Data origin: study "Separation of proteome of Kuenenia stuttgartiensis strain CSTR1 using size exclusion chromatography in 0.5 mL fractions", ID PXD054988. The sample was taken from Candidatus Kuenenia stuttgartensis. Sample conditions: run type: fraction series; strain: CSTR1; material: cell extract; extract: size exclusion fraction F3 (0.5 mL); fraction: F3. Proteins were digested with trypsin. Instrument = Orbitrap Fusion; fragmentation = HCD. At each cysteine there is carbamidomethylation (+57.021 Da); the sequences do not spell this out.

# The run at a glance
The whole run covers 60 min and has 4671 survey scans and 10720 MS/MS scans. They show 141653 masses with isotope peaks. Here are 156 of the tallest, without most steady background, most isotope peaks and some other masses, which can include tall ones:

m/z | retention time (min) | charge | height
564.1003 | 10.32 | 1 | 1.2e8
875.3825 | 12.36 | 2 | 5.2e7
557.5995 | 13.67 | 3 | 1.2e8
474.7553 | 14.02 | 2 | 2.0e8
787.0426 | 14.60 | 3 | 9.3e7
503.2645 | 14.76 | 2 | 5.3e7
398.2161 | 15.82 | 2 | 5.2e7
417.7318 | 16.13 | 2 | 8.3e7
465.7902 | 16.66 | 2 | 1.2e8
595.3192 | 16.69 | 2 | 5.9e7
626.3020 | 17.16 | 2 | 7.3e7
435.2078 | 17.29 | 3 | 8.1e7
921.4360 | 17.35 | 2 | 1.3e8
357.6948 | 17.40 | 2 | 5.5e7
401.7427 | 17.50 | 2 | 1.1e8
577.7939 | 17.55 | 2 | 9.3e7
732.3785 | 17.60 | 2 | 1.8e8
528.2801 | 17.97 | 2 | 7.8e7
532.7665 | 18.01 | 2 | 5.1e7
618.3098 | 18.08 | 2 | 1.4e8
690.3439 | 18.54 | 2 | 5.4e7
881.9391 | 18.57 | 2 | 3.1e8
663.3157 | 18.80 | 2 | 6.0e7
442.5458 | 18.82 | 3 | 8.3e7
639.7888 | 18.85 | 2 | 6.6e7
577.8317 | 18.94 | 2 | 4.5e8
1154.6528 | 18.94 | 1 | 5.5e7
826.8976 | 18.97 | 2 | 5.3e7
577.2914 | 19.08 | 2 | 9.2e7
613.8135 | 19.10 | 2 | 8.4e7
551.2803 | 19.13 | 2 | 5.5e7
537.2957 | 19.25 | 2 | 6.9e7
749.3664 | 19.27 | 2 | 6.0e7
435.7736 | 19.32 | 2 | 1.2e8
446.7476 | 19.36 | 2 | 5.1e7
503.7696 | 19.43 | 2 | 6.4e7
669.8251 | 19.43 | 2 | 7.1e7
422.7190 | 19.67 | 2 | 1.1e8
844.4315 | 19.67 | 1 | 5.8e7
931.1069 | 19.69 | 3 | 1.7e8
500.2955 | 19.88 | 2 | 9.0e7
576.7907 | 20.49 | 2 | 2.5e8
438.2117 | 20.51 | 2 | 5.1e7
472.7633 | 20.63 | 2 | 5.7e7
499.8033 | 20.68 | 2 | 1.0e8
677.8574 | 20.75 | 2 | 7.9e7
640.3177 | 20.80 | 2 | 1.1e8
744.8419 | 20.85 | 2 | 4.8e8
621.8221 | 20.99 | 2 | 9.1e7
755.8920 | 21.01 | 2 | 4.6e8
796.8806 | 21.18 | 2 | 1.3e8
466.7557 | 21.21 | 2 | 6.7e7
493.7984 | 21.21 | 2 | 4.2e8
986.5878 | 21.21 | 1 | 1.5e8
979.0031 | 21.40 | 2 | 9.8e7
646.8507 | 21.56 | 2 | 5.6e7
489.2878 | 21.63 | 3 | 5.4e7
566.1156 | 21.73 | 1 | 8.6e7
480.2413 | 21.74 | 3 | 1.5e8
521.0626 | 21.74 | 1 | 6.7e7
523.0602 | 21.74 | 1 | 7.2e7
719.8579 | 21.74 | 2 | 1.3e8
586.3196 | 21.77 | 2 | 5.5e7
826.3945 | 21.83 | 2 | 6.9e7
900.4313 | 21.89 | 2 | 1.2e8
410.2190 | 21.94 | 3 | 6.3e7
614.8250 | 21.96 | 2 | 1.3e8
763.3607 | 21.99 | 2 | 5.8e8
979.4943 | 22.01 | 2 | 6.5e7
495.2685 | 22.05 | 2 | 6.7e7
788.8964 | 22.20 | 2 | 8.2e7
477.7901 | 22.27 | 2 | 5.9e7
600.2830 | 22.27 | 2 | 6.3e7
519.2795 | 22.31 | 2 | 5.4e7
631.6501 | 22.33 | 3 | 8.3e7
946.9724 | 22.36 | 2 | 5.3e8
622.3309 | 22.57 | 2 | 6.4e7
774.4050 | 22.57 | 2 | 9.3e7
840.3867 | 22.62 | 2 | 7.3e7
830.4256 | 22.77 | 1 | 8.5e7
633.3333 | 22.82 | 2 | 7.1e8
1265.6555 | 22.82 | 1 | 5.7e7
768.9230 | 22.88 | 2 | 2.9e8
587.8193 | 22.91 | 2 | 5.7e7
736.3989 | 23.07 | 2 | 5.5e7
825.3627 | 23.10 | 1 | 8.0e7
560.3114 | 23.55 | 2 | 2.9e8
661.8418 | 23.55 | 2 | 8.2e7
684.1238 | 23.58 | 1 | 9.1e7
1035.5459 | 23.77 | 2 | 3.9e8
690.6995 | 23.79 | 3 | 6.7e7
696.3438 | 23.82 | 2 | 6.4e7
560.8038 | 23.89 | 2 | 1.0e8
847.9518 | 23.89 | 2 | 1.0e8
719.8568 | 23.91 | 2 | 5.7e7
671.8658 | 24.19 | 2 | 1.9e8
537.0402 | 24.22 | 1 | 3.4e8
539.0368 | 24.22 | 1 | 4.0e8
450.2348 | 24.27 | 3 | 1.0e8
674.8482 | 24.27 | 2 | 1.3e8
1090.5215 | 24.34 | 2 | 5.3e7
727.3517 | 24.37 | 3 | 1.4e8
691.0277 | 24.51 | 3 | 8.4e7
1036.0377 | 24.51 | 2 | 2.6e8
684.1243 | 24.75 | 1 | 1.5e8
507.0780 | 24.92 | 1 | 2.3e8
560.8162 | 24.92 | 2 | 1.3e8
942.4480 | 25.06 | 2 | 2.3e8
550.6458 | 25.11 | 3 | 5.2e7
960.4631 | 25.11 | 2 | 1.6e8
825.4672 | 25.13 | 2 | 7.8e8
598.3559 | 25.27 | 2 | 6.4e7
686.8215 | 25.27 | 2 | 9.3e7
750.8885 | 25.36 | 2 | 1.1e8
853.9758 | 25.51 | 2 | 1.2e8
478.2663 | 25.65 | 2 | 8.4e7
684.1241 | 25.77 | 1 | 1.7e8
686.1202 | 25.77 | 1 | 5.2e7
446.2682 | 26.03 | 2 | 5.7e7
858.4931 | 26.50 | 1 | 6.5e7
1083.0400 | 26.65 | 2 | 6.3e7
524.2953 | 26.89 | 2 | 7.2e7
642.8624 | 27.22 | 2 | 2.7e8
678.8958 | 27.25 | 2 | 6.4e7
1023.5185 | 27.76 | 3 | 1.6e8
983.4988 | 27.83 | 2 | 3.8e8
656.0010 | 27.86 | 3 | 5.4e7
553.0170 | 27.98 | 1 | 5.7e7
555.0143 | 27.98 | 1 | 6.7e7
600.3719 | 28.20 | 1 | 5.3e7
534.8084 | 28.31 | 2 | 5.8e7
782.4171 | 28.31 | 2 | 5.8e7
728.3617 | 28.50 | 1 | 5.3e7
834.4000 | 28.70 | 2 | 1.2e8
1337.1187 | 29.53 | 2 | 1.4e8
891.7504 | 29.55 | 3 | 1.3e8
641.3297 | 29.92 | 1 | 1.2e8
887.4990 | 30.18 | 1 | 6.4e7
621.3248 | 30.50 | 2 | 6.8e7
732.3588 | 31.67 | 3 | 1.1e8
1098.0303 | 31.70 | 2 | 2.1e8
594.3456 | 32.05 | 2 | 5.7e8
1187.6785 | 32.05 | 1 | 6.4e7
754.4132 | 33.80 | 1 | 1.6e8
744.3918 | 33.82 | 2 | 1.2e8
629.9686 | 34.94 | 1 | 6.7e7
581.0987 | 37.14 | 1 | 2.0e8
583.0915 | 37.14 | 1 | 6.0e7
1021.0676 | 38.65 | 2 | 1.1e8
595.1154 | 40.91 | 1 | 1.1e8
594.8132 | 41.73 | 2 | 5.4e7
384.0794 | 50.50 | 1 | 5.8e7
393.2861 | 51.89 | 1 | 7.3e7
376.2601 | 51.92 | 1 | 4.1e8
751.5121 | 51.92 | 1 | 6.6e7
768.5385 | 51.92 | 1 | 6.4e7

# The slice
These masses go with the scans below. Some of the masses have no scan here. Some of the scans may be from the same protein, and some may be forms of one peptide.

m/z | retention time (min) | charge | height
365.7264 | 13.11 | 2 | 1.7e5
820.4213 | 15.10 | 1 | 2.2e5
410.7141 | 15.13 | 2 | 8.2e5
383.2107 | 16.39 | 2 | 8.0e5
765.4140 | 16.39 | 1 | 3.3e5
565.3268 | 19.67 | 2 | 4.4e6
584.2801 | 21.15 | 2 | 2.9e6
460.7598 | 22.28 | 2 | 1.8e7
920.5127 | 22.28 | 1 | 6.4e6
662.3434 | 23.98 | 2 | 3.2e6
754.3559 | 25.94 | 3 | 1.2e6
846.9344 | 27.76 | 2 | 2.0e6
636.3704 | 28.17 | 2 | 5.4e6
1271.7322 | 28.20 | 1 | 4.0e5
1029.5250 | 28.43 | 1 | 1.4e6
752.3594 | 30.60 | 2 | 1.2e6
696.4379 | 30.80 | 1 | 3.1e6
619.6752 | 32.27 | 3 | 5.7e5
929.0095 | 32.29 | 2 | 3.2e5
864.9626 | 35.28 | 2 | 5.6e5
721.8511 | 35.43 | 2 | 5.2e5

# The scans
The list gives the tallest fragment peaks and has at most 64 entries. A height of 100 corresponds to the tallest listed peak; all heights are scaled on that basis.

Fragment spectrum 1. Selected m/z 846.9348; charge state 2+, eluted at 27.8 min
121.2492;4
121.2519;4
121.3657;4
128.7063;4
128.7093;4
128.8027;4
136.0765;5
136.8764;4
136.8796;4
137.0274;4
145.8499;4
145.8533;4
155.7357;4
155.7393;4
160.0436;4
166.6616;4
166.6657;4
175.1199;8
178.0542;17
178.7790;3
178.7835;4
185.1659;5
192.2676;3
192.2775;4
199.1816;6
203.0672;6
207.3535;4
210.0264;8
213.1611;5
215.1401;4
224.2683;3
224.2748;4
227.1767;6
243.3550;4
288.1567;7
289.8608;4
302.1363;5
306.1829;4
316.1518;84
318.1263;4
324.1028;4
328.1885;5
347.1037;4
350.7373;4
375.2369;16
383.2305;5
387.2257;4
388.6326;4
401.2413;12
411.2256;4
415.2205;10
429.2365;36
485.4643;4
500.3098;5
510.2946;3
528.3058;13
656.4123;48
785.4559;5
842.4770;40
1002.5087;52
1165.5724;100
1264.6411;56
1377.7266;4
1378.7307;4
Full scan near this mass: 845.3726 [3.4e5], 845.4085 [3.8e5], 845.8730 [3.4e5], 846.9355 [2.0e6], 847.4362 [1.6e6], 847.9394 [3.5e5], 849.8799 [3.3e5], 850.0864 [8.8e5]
What each peak is: 175.1199 -> y1, 375.2369 -> y3, 656.4123 -> y6, 785.4559 -> y7, 842.4770 -> y8, 1002.5087 -> y9, 1165.5724 -> y10, 1264.6411 -> y11, 1377.7266 -> y12, 203.0672 -> b2, 316.1518 -> b3, 429.2365 -> b4, 528.3058 -> b5, 411.2256 -> b4-H2O, 510.2946 -> b5-H2O, 288.1567 -> a3, 401.2413 -> a4, 500.3098 -> a5, 185.1659 -> internal-IV-CO, 199.1816 -> internal-LI-CO, 213.1611 -> internal-IV, 227.1767 -> internal-LI, 324.1028 -> internal-YC, 347.1037 -> internal-CGE, 136.0765 -> imm. Y, 1378.7307 -> y12 13C
ID: SDLIVYCGEPAISIR
Confidence in the match: 99%

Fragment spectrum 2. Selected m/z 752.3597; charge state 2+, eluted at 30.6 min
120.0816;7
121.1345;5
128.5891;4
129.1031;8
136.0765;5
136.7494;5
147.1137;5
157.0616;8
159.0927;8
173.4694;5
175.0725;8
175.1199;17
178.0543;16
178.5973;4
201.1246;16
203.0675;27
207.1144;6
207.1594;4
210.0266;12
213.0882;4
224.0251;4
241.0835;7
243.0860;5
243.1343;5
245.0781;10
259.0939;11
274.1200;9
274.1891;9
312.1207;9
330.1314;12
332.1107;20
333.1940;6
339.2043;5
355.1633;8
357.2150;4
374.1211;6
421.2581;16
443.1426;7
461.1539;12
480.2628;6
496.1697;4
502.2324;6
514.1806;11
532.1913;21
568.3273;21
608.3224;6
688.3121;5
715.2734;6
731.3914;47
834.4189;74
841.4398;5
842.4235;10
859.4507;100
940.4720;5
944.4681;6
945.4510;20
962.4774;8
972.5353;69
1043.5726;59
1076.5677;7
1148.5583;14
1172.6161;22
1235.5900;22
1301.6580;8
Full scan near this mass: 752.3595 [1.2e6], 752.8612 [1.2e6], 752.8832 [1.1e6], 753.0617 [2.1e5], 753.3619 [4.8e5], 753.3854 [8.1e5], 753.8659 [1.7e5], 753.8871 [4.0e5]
What each peak is: 175.1199 -> y1, 274.1891 -> y2, 421.2581 -> y3, 568.3273 -> y4, 731.3914 -> y5, 859.4507 -> y6, 972.5353 -> y7, 1043.5726 -> y8, 1172.6161 -> y9, 1301.6580 -> y10, 203.0675 -> b2, 332.1107 -> b3, 461.1539 -> b4, 532.1913 -> b5, 842.4235 -> y6-NH3, 443.1426 -> b4-H2O, 514.1806 -> b5-H2O, 175.0725 -> a2, 241.0835 -> internal-EE-H2O, 245.0781 -> internal-DE, 259.0939 -> internal-EE, 312.1207 -> internal-EEA-H2O, 330.1314 -> internal-EEA, 374.1211 -> internal-DEE, 120.0816 -> imm. F, 136.0765 -> imm. Y
ID: SDEEAIQYFFVR
Confidence in the match: 99%

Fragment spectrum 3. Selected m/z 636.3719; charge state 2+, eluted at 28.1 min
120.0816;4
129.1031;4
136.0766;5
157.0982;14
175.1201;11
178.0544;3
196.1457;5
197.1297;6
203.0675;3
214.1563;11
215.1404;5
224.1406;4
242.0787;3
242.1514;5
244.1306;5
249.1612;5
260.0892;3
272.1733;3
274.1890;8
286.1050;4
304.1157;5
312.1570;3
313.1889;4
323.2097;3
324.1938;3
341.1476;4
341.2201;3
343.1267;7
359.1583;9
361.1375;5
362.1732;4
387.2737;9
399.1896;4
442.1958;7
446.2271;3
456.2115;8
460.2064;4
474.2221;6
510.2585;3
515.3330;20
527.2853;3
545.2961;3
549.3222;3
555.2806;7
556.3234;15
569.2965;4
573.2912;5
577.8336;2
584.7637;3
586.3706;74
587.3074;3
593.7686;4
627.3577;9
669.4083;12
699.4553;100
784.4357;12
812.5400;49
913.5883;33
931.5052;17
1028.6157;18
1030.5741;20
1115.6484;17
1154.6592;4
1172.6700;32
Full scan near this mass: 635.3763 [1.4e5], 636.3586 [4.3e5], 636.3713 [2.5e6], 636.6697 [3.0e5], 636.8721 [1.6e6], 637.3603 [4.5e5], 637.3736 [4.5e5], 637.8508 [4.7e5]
What each peak is: 175.1201 -> y1, 274.1890 -> y2, 387.2737 -> y3, 515.3330 -> y4, 586.3706 -> y5, 699.4553 -> y6, 812.5400 -> y7, 913.5883 -> y8, 1028.6157 -> y9, 1115.6484 -> y10, 1172.6700 -> y11, 157.0982 -> b2, 244.1306 -> b3, 359.1583 -> b4, 460.2064 -> b5, 573.2912 -> b6, 549.3222 -> y10-H2O²⁺, 1154.6592 -> y11-H2O, 577.8336 -> y11-H2O²⁺, 341.1476 -> b4-H2O, 442.1958 -> b5-H2O, 555.2806 -> b6-H2O, 129.1031 -> a2, 545.2961 -> a6, 197.1297 -> internal-TL-H2O, 203.0675 -> internal-SD, 214.1563 -> internal-QI-CO, 215.1404 -> internal-TL, 242.0787 -> internal-GSD-H2O, 242.1514 -> internal-QI, 260.0892 -> internal-GSD, 286.1050 -> internal-SDT-H2O, 304.1157 -> internal-SDT, 313.1889 -> internal-LAQ, 341.2201 -> internal-QIV, 361.1375 -> internal-GSDT
ID: VGSDTLLAQIVR
Confidence in the match: 99%

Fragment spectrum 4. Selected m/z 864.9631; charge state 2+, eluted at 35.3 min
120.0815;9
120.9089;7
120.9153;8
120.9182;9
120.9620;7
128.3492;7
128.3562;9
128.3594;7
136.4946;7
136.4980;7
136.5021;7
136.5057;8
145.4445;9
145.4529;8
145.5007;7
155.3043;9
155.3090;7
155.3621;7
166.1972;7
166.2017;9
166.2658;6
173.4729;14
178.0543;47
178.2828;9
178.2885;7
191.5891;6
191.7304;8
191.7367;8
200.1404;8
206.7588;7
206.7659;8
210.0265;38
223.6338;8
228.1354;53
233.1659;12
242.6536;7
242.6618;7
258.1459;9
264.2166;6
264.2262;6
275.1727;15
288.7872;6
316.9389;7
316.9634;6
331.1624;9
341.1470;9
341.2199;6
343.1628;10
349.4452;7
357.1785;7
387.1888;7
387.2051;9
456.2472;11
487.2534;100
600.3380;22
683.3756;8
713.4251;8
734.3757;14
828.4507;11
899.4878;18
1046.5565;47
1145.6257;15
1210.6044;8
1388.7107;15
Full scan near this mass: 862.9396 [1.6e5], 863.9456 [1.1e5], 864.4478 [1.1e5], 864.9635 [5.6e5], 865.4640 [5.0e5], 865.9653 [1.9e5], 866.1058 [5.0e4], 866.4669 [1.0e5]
What each peak is: 275.1727 -> y2, 487.2534 -> y4, 600.3380 -> y5, 713.4251 -> y6, 828.4507 -> y7, 899.4878 -> y8, 1046.5565 -> y9, 1145.6257 -> y10, 1388.7107 -> y12, 228.1354 -> b2, 341.2199 -> b3, 456.2472 -> b4, 683.3756 -> b6, 258.1459 -> y2-NH3, 200.1404 -> a2, 341.1470 -> internal-PDQ, 343.1628 -> internal-NID, 357.1785 -> internal-IDQ, 120.0815 -> imm. F
ID: LNIDQVFADILPDQK
Confidence in the match: 99%

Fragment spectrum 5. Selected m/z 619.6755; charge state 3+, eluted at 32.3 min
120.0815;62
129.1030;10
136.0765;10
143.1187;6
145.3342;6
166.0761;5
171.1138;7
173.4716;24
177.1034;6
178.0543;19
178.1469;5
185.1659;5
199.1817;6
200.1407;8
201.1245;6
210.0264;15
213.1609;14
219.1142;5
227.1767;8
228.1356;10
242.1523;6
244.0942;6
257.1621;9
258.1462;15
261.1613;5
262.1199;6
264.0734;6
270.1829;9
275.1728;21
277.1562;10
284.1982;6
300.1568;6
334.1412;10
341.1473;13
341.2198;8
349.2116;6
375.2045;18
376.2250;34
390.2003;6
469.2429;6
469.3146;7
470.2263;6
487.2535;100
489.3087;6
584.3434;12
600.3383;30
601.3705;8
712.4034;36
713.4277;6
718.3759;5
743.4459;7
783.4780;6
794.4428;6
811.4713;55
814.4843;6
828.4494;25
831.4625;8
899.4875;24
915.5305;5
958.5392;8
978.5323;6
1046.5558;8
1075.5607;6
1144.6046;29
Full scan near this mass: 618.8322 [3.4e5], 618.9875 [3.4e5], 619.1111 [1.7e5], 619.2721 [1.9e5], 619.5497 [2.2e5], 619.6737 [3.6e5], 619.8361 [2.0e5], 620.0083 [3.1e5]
Against scan 4, this peptide measures about 128.09 Da heavier. Recurring here: that scan's y2, y4, y5, y6, y7, y8 and y9. Shifted by that mass: scan 4's b3 to 469.3146 (b4 here), b4 to 584.3434 (b5 here), b6 to 811.4713 (b7 here).
What each peak is: 275.1728 -> y2, 390.2003 -> y3, 487.2535 -> y4, 600.3383 -> y5, 713.4277 -> y6, 828.4494 -> y7, 899.4875 -> y8, 1046.5558 -> y9, 469.3146 -> b4, 584.3434 -> b5, 712.4034 -> b6, 811.4713 -> b7, 958.5392 -> b8, 1144.6046 -> b10, 129.1030 -> y1-H2O, 257.1621 -> y2-H2O, 258.1462 -> y2-NH3, 469.2429 -> y4-H2O, 470.2263 -> y4-NH3, 794.4428 -> b7-NH3, 783.4780 -> a7, 199.1817 -> internal-IL-CO, 200.1407 -> internal-LN-CO, 219.1142 -> internal-FA, 227.1767 -> internal-IL, 228.1356 -> internal-LN, 244.0942 -> internal-DQ, 300.1568 -> internal-ADI, 334.1412 -> internal-FAD, 341.1473 -> internal-PDQ, 341.2198 -> internal-LNI, 375.2045 -> internal-QVF, 120.0815 -> imm. F
ID: KLNIDQVFADILPDQK
Confidence in the match: 99%

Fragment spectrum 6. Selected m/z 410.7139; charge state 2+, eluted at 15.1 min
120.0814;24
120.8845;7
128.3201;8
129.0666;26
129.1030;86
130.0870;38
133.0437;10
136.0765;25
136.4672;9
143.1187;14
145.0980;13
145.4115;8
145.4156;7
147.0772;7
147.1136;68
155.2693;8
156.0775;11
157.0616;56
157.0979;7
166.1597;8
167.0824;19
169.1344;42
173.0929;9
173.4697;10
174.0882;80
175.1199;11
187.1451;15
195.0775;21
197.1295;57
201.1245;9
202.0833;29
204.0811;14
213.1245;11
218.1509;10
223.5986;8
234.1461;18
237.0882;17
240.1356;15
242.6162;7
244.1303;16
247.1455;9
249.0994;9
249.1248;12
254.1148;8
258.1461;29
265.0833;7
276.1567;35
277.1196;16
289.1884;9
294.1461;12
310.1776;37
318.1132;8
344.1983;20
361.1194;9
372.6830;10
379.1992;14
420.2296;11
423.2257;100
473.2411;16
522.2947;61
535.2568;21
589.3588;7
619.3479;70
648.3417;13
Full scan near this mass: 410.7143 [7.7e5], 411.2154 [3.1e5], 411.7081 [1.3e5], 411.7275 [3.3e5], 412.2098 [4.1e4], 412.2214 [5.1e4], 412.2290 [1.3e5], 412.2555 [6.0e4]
What each peak is: 147.1136 -> y1, 276.1567 -> y2, 423.2257 -> y3, 522.2947 -> y4, 619.3479 -> y5, 310.1776 -> y5²⁺, 202.0833 -> b2, 129.1030 -> y1-H2O, 130.0870 -> y1-NH3, 258.1461 -> y2-H2O, 174.0882 -> a2, 169.1344 -> internal-PV-CO, 197.1295 -> internal-PV, 247.1455 -> internal-VF, 249.1248 -> internal-FE-CO, 277.1196 -> internal-FE, 344.1983 -> internal-PVF, 473.2411 -> internal-PVFE, 120.0814 -> imm. F
ID: NSPVFEK
Confidence in the match: 85%

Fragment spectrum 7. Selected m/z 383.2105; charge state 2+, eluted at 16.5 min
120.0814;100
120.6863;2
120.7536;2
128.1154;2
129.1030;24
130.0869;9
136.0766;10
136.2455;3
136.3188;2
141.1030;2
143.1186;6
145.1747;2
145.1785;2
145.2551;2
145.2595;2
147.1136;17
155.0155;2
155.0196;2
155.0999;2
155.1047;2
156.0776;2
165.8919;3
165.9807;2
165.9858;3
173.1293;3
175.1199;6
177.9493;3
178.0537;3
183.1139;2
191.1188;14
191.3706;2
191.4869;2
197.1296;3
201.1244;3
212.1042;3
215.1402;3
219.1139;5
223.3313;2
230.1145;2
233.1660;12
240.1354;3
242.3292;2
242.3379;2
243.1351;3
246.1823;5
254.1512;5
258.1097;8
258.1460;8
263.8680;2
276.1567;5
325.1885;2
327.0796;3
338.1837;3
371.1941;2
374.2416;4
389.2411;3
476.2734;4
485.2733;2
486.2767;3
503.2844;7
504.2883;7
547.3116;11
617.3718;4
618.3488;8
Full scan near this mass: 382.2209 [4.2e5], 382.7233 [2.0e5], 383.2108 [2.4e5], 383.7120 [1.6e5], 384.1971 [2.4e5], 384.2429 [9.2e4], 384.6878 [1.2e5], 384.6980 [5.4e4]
What each peak is: 147.1136 -> y1, 276.1567 -> y2, 389.2411 -> y3, 476.2734 -> y4, 547.3116 -> y5, 618.3488 -> y6, 219.1139 -> b2, 129.1030 -> y1-H2O, 130.0869 -> y1-NH3, 258.1460 -> y2-H2O, 191.1188 -> a2, 173.1293 -> internal-SL-CO, 183.1139 -> internal-SL-H2O, 201.1244 -> internal-SL, 212.1042 -> internal-AAS-H2O, 215.1402 -> internal-LE-CO, 230.1145 -> internal-AAS, 243.1351 -> internal-LE, 120.0814 -> imm. F
ID: FAASLEK
Confidence in the match: 95%

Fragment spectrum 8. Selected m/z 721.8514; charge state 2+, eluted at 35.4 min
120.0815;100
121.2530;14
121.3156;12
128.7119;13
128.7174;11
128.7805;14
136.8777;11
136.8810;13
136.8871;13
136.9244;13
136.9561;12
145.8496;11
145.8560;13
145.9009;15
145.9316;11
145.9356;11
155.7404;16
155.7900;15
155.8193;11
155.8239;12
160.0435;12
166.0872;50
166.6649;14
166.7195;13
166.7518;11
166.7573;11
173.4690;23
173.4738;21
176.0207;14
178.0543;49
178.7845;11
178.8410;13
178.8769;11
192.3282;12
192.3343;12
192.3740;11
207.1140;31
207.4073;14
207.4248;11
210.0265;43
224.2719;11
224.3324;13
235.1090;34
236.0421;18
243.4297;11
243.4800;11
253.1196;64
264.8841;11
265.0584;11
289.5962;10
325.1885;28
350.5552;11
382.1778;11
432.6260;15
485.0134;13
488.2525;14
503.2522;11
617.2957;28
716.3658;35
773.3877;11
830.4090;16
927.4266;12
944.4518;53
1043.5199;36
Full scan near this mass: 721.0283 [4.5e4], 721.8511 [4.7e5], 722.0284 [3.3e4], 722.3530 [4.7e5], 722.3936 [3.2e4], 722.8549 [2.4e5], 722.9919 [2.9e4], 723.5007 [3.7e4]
What each peak is: 166.0872 -> y1, 253.1196 -> y2, 325.1885 -> b3, 488.2525 -> b4, 617.2957 -> b5, 716.3658 -> b6, 773.3877 -> b7, 830.4090 -> b8, 944.4518 -> b9, 1043.5199 -> b10, 235.1090 -> y2-H2O, 382.1778 -> y3-H2O, 927.4266 -> b9-NH3, 503.2522 -> internal-PIYE, 120.0815 -> imm. F
ID: NPIYEVGGNVFSF
Confidence in the match: 99%

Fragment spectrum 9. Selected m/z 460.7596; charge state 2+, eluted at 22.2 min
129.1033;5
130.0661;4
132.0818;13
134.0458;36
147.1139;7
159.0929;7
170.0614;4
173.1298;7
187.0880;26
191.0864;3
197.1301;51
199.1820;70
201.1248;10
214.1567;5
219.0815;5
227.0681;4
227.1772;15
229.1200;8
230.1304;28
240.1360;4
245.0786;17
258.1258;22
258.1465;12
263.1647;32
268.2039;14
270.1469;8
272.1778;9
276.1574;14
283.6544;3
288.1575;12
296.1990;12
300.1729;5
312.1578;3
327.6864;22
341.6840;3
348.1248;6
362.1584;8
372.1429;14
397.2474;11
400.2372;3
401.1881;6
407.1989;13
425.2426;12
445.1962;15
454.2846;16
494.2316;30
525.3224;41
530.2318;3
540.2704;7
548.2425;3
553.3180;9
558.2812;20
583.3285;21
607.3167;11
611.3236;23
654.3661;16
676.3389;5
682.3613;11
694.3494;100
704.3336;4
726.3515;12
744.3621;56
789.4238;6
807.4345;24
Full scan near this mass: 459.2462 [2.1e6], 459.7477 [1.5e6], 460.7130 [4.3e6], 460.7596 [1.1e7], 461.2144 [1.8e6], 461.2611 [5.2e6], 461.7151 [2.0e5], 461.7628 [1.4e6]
What each peak is: 147.1139 -> y1, 276.1574 -> y2, 407.1989 -> y3, 494.2316 -> y4, 607.3167 -> y5, 694.3494 -> y6, 807.4345 -> y7, 227.1772 -> b2, 129.1033 -> y1-H2O, 258.1465 -> y2-H2O, 676.3389 -> y6-H2O, 789.4238 -> y7-H2O, 296.1990 -> b3-H2O, 199.1820 -> a2, 270.1469 -> internal-SLS-H2O, 288.1575 -> internal-SLS, 348.1248 -> internal-SME
ID: LLSLSMEK
Confidence in the match: 99%

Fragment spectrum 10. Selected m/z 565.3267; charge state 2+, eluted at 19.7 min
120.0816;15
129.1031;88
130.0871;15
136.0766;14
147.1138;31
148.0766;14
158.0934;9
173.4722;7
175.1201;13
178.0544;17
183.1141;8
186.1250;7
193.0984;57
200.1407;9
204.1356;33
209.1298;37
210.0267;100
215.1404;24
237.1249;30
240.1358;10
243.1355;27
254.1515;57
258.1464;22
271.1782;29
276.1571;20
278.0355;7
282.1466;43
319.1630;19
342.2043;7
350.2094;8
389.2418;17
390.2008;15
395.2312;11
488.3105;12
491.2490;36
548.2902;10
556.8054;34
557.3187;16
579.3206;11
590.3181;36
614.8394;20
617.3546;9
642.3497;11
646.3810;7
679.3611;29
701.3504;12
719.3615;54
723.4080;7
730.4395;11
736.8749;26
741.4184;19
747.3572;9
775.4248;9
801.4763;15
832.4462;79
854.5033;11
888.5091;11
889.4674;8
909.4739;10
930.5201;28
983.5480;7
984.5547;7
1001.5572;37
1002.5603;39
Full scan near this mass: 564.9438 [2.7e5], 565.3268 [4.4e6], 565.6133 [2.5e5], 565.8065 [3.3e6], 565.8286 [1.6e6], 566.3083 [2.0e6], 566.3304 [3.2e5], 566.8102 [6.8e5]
What each peak is: 147.1138 -> y1, 276.1571 -> y2, 389.2418 -> y3, 488.3105 -> y4, 617.3546 -> y5, 730.4395 -> y6, 801.4763 -> y7, 930.5201 -> y8, 1001.5572 -> y9, 200.1407 -> b2, 642.3497 -> b6, 741.4184 -> b7, 854.5033 -> b8, 983.5480 -> b9, 129.1031 -> y1-H2O, 130.0871 -> y1-NH3, 258.1464 -> y2-H2O, 183.1141 -> b2-NH3, 723.4080 -> b7-H2O, 342.2043 -> internal-LEV, 984.5547 -> b9 13C, 1002.5603 -> y9 13C
ID: KAEALEVLEK
Confidence in the match: 99%

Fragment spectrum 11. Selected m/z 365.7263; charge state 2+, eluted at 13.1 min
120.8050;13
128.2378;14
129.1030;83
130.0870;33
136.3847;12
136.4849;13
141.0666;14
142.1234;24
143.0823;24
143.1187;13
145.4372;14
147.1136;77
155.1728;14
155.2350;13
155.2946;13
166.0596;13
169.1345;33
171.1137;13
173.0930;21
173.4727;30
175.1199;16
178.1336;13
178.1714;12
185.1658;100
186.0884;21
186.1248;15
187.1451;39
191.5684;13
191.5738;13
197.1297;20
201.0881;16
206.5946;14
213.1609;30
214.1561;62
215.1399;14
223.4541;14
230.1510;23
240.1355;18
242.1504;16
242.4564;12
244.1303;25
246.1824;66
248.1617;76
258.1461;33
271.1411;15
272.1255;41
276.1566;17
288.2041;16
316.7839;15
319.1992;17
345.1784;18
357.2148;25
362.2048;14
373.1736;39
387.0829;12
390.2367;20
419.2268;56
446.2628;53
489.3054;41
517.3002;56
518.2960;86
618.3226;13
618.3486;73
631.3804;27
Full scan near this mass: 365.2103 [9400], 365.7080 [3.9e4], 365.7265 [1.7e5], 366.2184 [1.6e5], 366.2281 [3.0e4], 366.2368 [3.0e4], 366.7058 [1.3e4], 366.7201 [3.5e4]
What each peak is: 147.1136 -> y1, 248.1617 -> y2, 362.2048 -> y3, 419.2268 -> y4, 518.2960 -> y5, 631.3804 -> y6, 213.1609 -> b2, 129.1030 -> y1-H2O, 130.0870 -> y1-NH3, 230.1510 -> y2-H2O, 345.1784 -> y3-NH3, 185.1658 -> a2, 357.2148 -> p-NH3²⁺, 271.1411 -> internal-VGN
ID: VLVGNTK
Confidence in the match: 99%

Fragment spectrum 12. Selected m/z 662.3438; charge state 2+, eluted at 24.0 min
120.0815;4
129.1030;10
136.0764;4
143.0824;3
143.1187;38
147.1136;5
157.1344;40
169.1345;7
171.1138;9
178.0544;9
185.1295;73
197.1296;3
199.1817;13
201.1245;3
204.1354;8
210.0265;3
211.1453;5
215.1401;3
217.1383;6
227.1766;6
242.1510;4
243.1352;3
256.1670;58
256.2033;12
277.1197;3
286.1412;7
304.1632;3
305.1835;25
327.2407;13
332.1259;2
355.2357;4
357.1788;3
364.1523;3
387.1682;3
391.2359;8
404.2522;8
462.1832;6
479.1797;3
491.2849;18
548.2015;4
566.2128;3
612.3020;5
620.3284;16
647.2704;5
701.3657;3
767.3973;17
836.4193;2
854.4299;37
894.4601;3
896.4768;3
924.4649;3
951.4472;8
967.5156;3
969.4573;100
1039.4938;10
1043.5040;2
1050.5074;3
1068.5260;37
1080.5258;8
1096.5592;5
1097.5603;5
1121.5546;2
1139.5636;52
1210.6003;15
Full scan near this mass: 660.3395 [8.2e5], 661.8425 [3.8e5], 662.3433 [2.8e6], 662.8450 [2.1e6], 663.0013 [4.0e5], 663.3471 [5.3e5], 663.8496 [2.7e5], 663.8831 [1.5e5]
What each peak is: 147.1136 -> y1, 204.1354 -> y2, 305.1835 -> y3, 404.2522 -> y4, 491.2849 -> y5, 620.3284 -> y6, 767.3973 -> y7, 854.4299 -> y8, 969.4573 -> y9, 1068.5260 -> y10, 1139.5636 -> y11, 1210.6003 -> y12, 185.1295 -> b2, 256.1670 -> b3, 355.2357 -> b4, 129.1030 -> y1-H2O, 836.4193 -> y8-H2O, 951.4472 -> y9-H2O, 1050.5074 -> y10-H2O, 1121.5546 -> y11-H2O, 157.1344 -> a2, 327.2407 -> a4, 143.0824 -> internal-AA, 143.1187 -> internal-AV-CO, 171.1138 -> internal-AV, 201.1245 -> internal-VT, 242.1510 -> internal-AAV, 277.1197 -> internal-FE, 286.1412 -> internal-AVD, 357.1788 -> internal-AAVD, 364.1523 -> internal-SFE, 479.1797 -> internal-DSFE, 120.0815 -> imm. F
ID: LAAVDSFESVTGK
Confidence in the match: 99%

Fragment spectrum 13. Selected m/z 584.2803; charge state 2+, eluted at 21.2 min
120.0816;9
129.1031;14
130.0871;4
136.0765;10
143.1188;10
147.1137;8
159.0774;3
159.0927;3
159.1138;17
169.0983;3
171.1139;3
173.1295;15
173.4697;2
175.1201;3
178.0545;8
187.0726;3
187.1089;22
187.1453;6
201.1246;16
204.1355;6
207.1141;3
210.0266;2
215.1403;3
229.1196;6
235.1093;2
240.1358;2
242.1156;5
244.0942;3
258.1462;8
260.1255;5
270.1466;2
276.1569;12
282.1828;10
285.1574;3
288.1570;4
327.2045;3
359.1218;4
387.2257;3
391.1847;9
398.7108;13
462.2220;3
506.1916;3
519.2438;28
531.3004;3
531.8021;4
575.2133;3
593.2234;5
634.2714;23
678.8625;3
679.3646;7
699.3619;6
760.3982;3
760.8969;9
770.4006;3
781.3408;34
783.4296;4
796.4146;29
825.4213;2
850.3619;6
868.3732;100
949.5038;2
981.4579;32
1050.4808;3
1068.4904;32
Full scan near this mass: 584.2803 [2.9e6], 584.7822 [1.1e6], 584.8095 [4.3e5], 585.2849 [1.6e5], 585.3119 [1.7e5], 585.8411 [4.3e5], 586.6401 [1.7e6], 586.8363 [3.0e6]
What each peak is: 147.1137 -> y1, 276.1569 -> y2, 391.1847 -> y3, 462.2220 -> y4, 519.2438 -> y5, 260.1255 -> y5²⁺, 634.2714 -> y6, 781.3408 -> y7, 868.3732 -> y8, 981.4579 -> y9, 1068.4904 -> y10, 187.1089 -> b2, 387.2257 -> b4, 129.1031 -> y1-H2O, 130.0871 -> y1-NH3, 258.1462 -> y2-H2O, 850.3619 -> y8-H2O, 1050.4808 -> y10-H2O, 169.0983 -> b2-H2O, 282.1828 -> b3-H2O, 159.1138 -> a2, 159.0774 -> internal-AD-CO, 173.1295 -> internal-SI-CO, 187.0726 -> internal-AD, 201.1246 -> internal-SI, 207.1141 -> internal-SF-CO, 235.1093 -> internal-SF, 244.0942 -> internal-DGA, 270.1466 -> internal-SIS-H2O, 288.1570 -> internal-SIS, 359.1218 -> internal-DGAD, 120.0816 -> imm. F
ID: VSISFDGADEK
Confidence in the match: 99%

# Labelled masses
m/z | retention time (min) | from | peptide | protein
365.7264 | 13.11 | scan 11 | VLVGNTK | Heavy metal translocating P-type ATPase (A0A2C9CJI5)
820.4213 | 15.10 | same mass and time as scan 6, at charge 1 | NSPVFEK | Radical SAM core domain-containing protein (A0A2C9CN84)
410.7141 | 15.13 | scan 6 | NSPVFEK | Radical SAM core domain-containing protein (A0A2C9CN84)
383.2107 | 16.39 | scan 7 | FAASLEK | Heavy metal translocating P-type ATPase (A0A2C9CJI5)
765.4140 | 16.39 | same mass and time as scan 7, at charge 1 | FAASLEK | Heavy metal translocating P-type ATPase (A0A2C9CJI5)
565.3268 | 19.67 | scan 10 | KAEALEVLEK | Heavy metal translocating P-type ATPase (A0A2C9CJI5)
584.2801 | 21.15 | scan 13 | VSISFDGADEK | Radical SAM core domain-containing protein (A0A2C9CN84)
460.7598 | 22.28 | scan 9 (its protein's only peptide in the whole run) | LLSLSMEK | Uncharacterized protein (A0A2C9CJQ5) (rests on one peptide)
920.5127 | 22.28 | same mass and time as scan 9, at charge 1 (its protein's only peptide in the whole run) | LLSLSMEK | Uncharacterized protein (A0A2C9CJQ5) (rests on one peptide)
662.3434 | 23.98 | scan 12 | LAAVDSFESVTGK | Heavy metal translocating P-type ATPase (A0A2C9CJI5)
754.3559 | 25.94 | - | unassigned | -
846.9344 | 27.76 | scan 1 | SDLIVYCGEPAISIR | Uncharacterized protein (A0A6G7GXD2)
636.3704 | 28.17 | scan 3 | VGSDTLLAQIVR | Heavy metal translocating P-type ATPase (A0A2C9CJI5)
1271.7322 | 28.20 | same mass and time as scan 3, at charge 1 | VGSDTLLAQIVR | Heavy metal translocating P-type ATPase (A0A2C9CJI5)
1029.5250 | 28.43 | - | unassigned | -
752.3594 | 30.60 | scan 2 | SDEEAIQYFFVR | Uncharacterized protein (A0A6G7GXD2)
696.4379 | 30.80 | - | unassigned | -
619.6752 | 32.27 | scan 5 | KLNIDQVFADILPDQK | Heavy metal translocating P-type ATPase (A0A2C9CJI5)
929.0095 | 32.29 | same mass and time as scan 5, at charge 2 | KLNIDQVFADILPDQK | Heavy metal translocating P-type ATPase (A0A2C9CJI5)
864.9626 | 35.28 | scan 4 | LNIDQVFADILPDQK | Heavy metal translocating P-type ATPase (A0A2C9CJI5)
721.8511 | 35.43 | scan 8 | NPIYEVGGNVFSF | Uncharacterized protein (A0A6G7GXD2)

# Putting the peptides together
- Scans 1, 2 and 8: 3 peptides of Uncharacterized protein (KsCSTR_47440, A0A6G7GXD2, Kuenenia stuttgartiensis). These scans cover residues 224-251 and 281-292 of its 436 residues.
- Scans 3, 4, 5, 7, 10, 11 and 12: 7 peptides of Heavy metal translocating P-type ATPase (copA_3, A0A2C9CJI5, Kuenenia stuttgartiensis). These scans cover residues 345-356, 443-452, 488-494, 515-527, 538-544 and 623-638 of its 769 residues.
- Scans 6 and 13: 2 peptides of Radical SAM core domain-containing protein (nirJ_4, A0A2C9CN84, Kuenenia stuttgartiensis). These scans cover residues 155-165 and 342-348 of its 401 residues.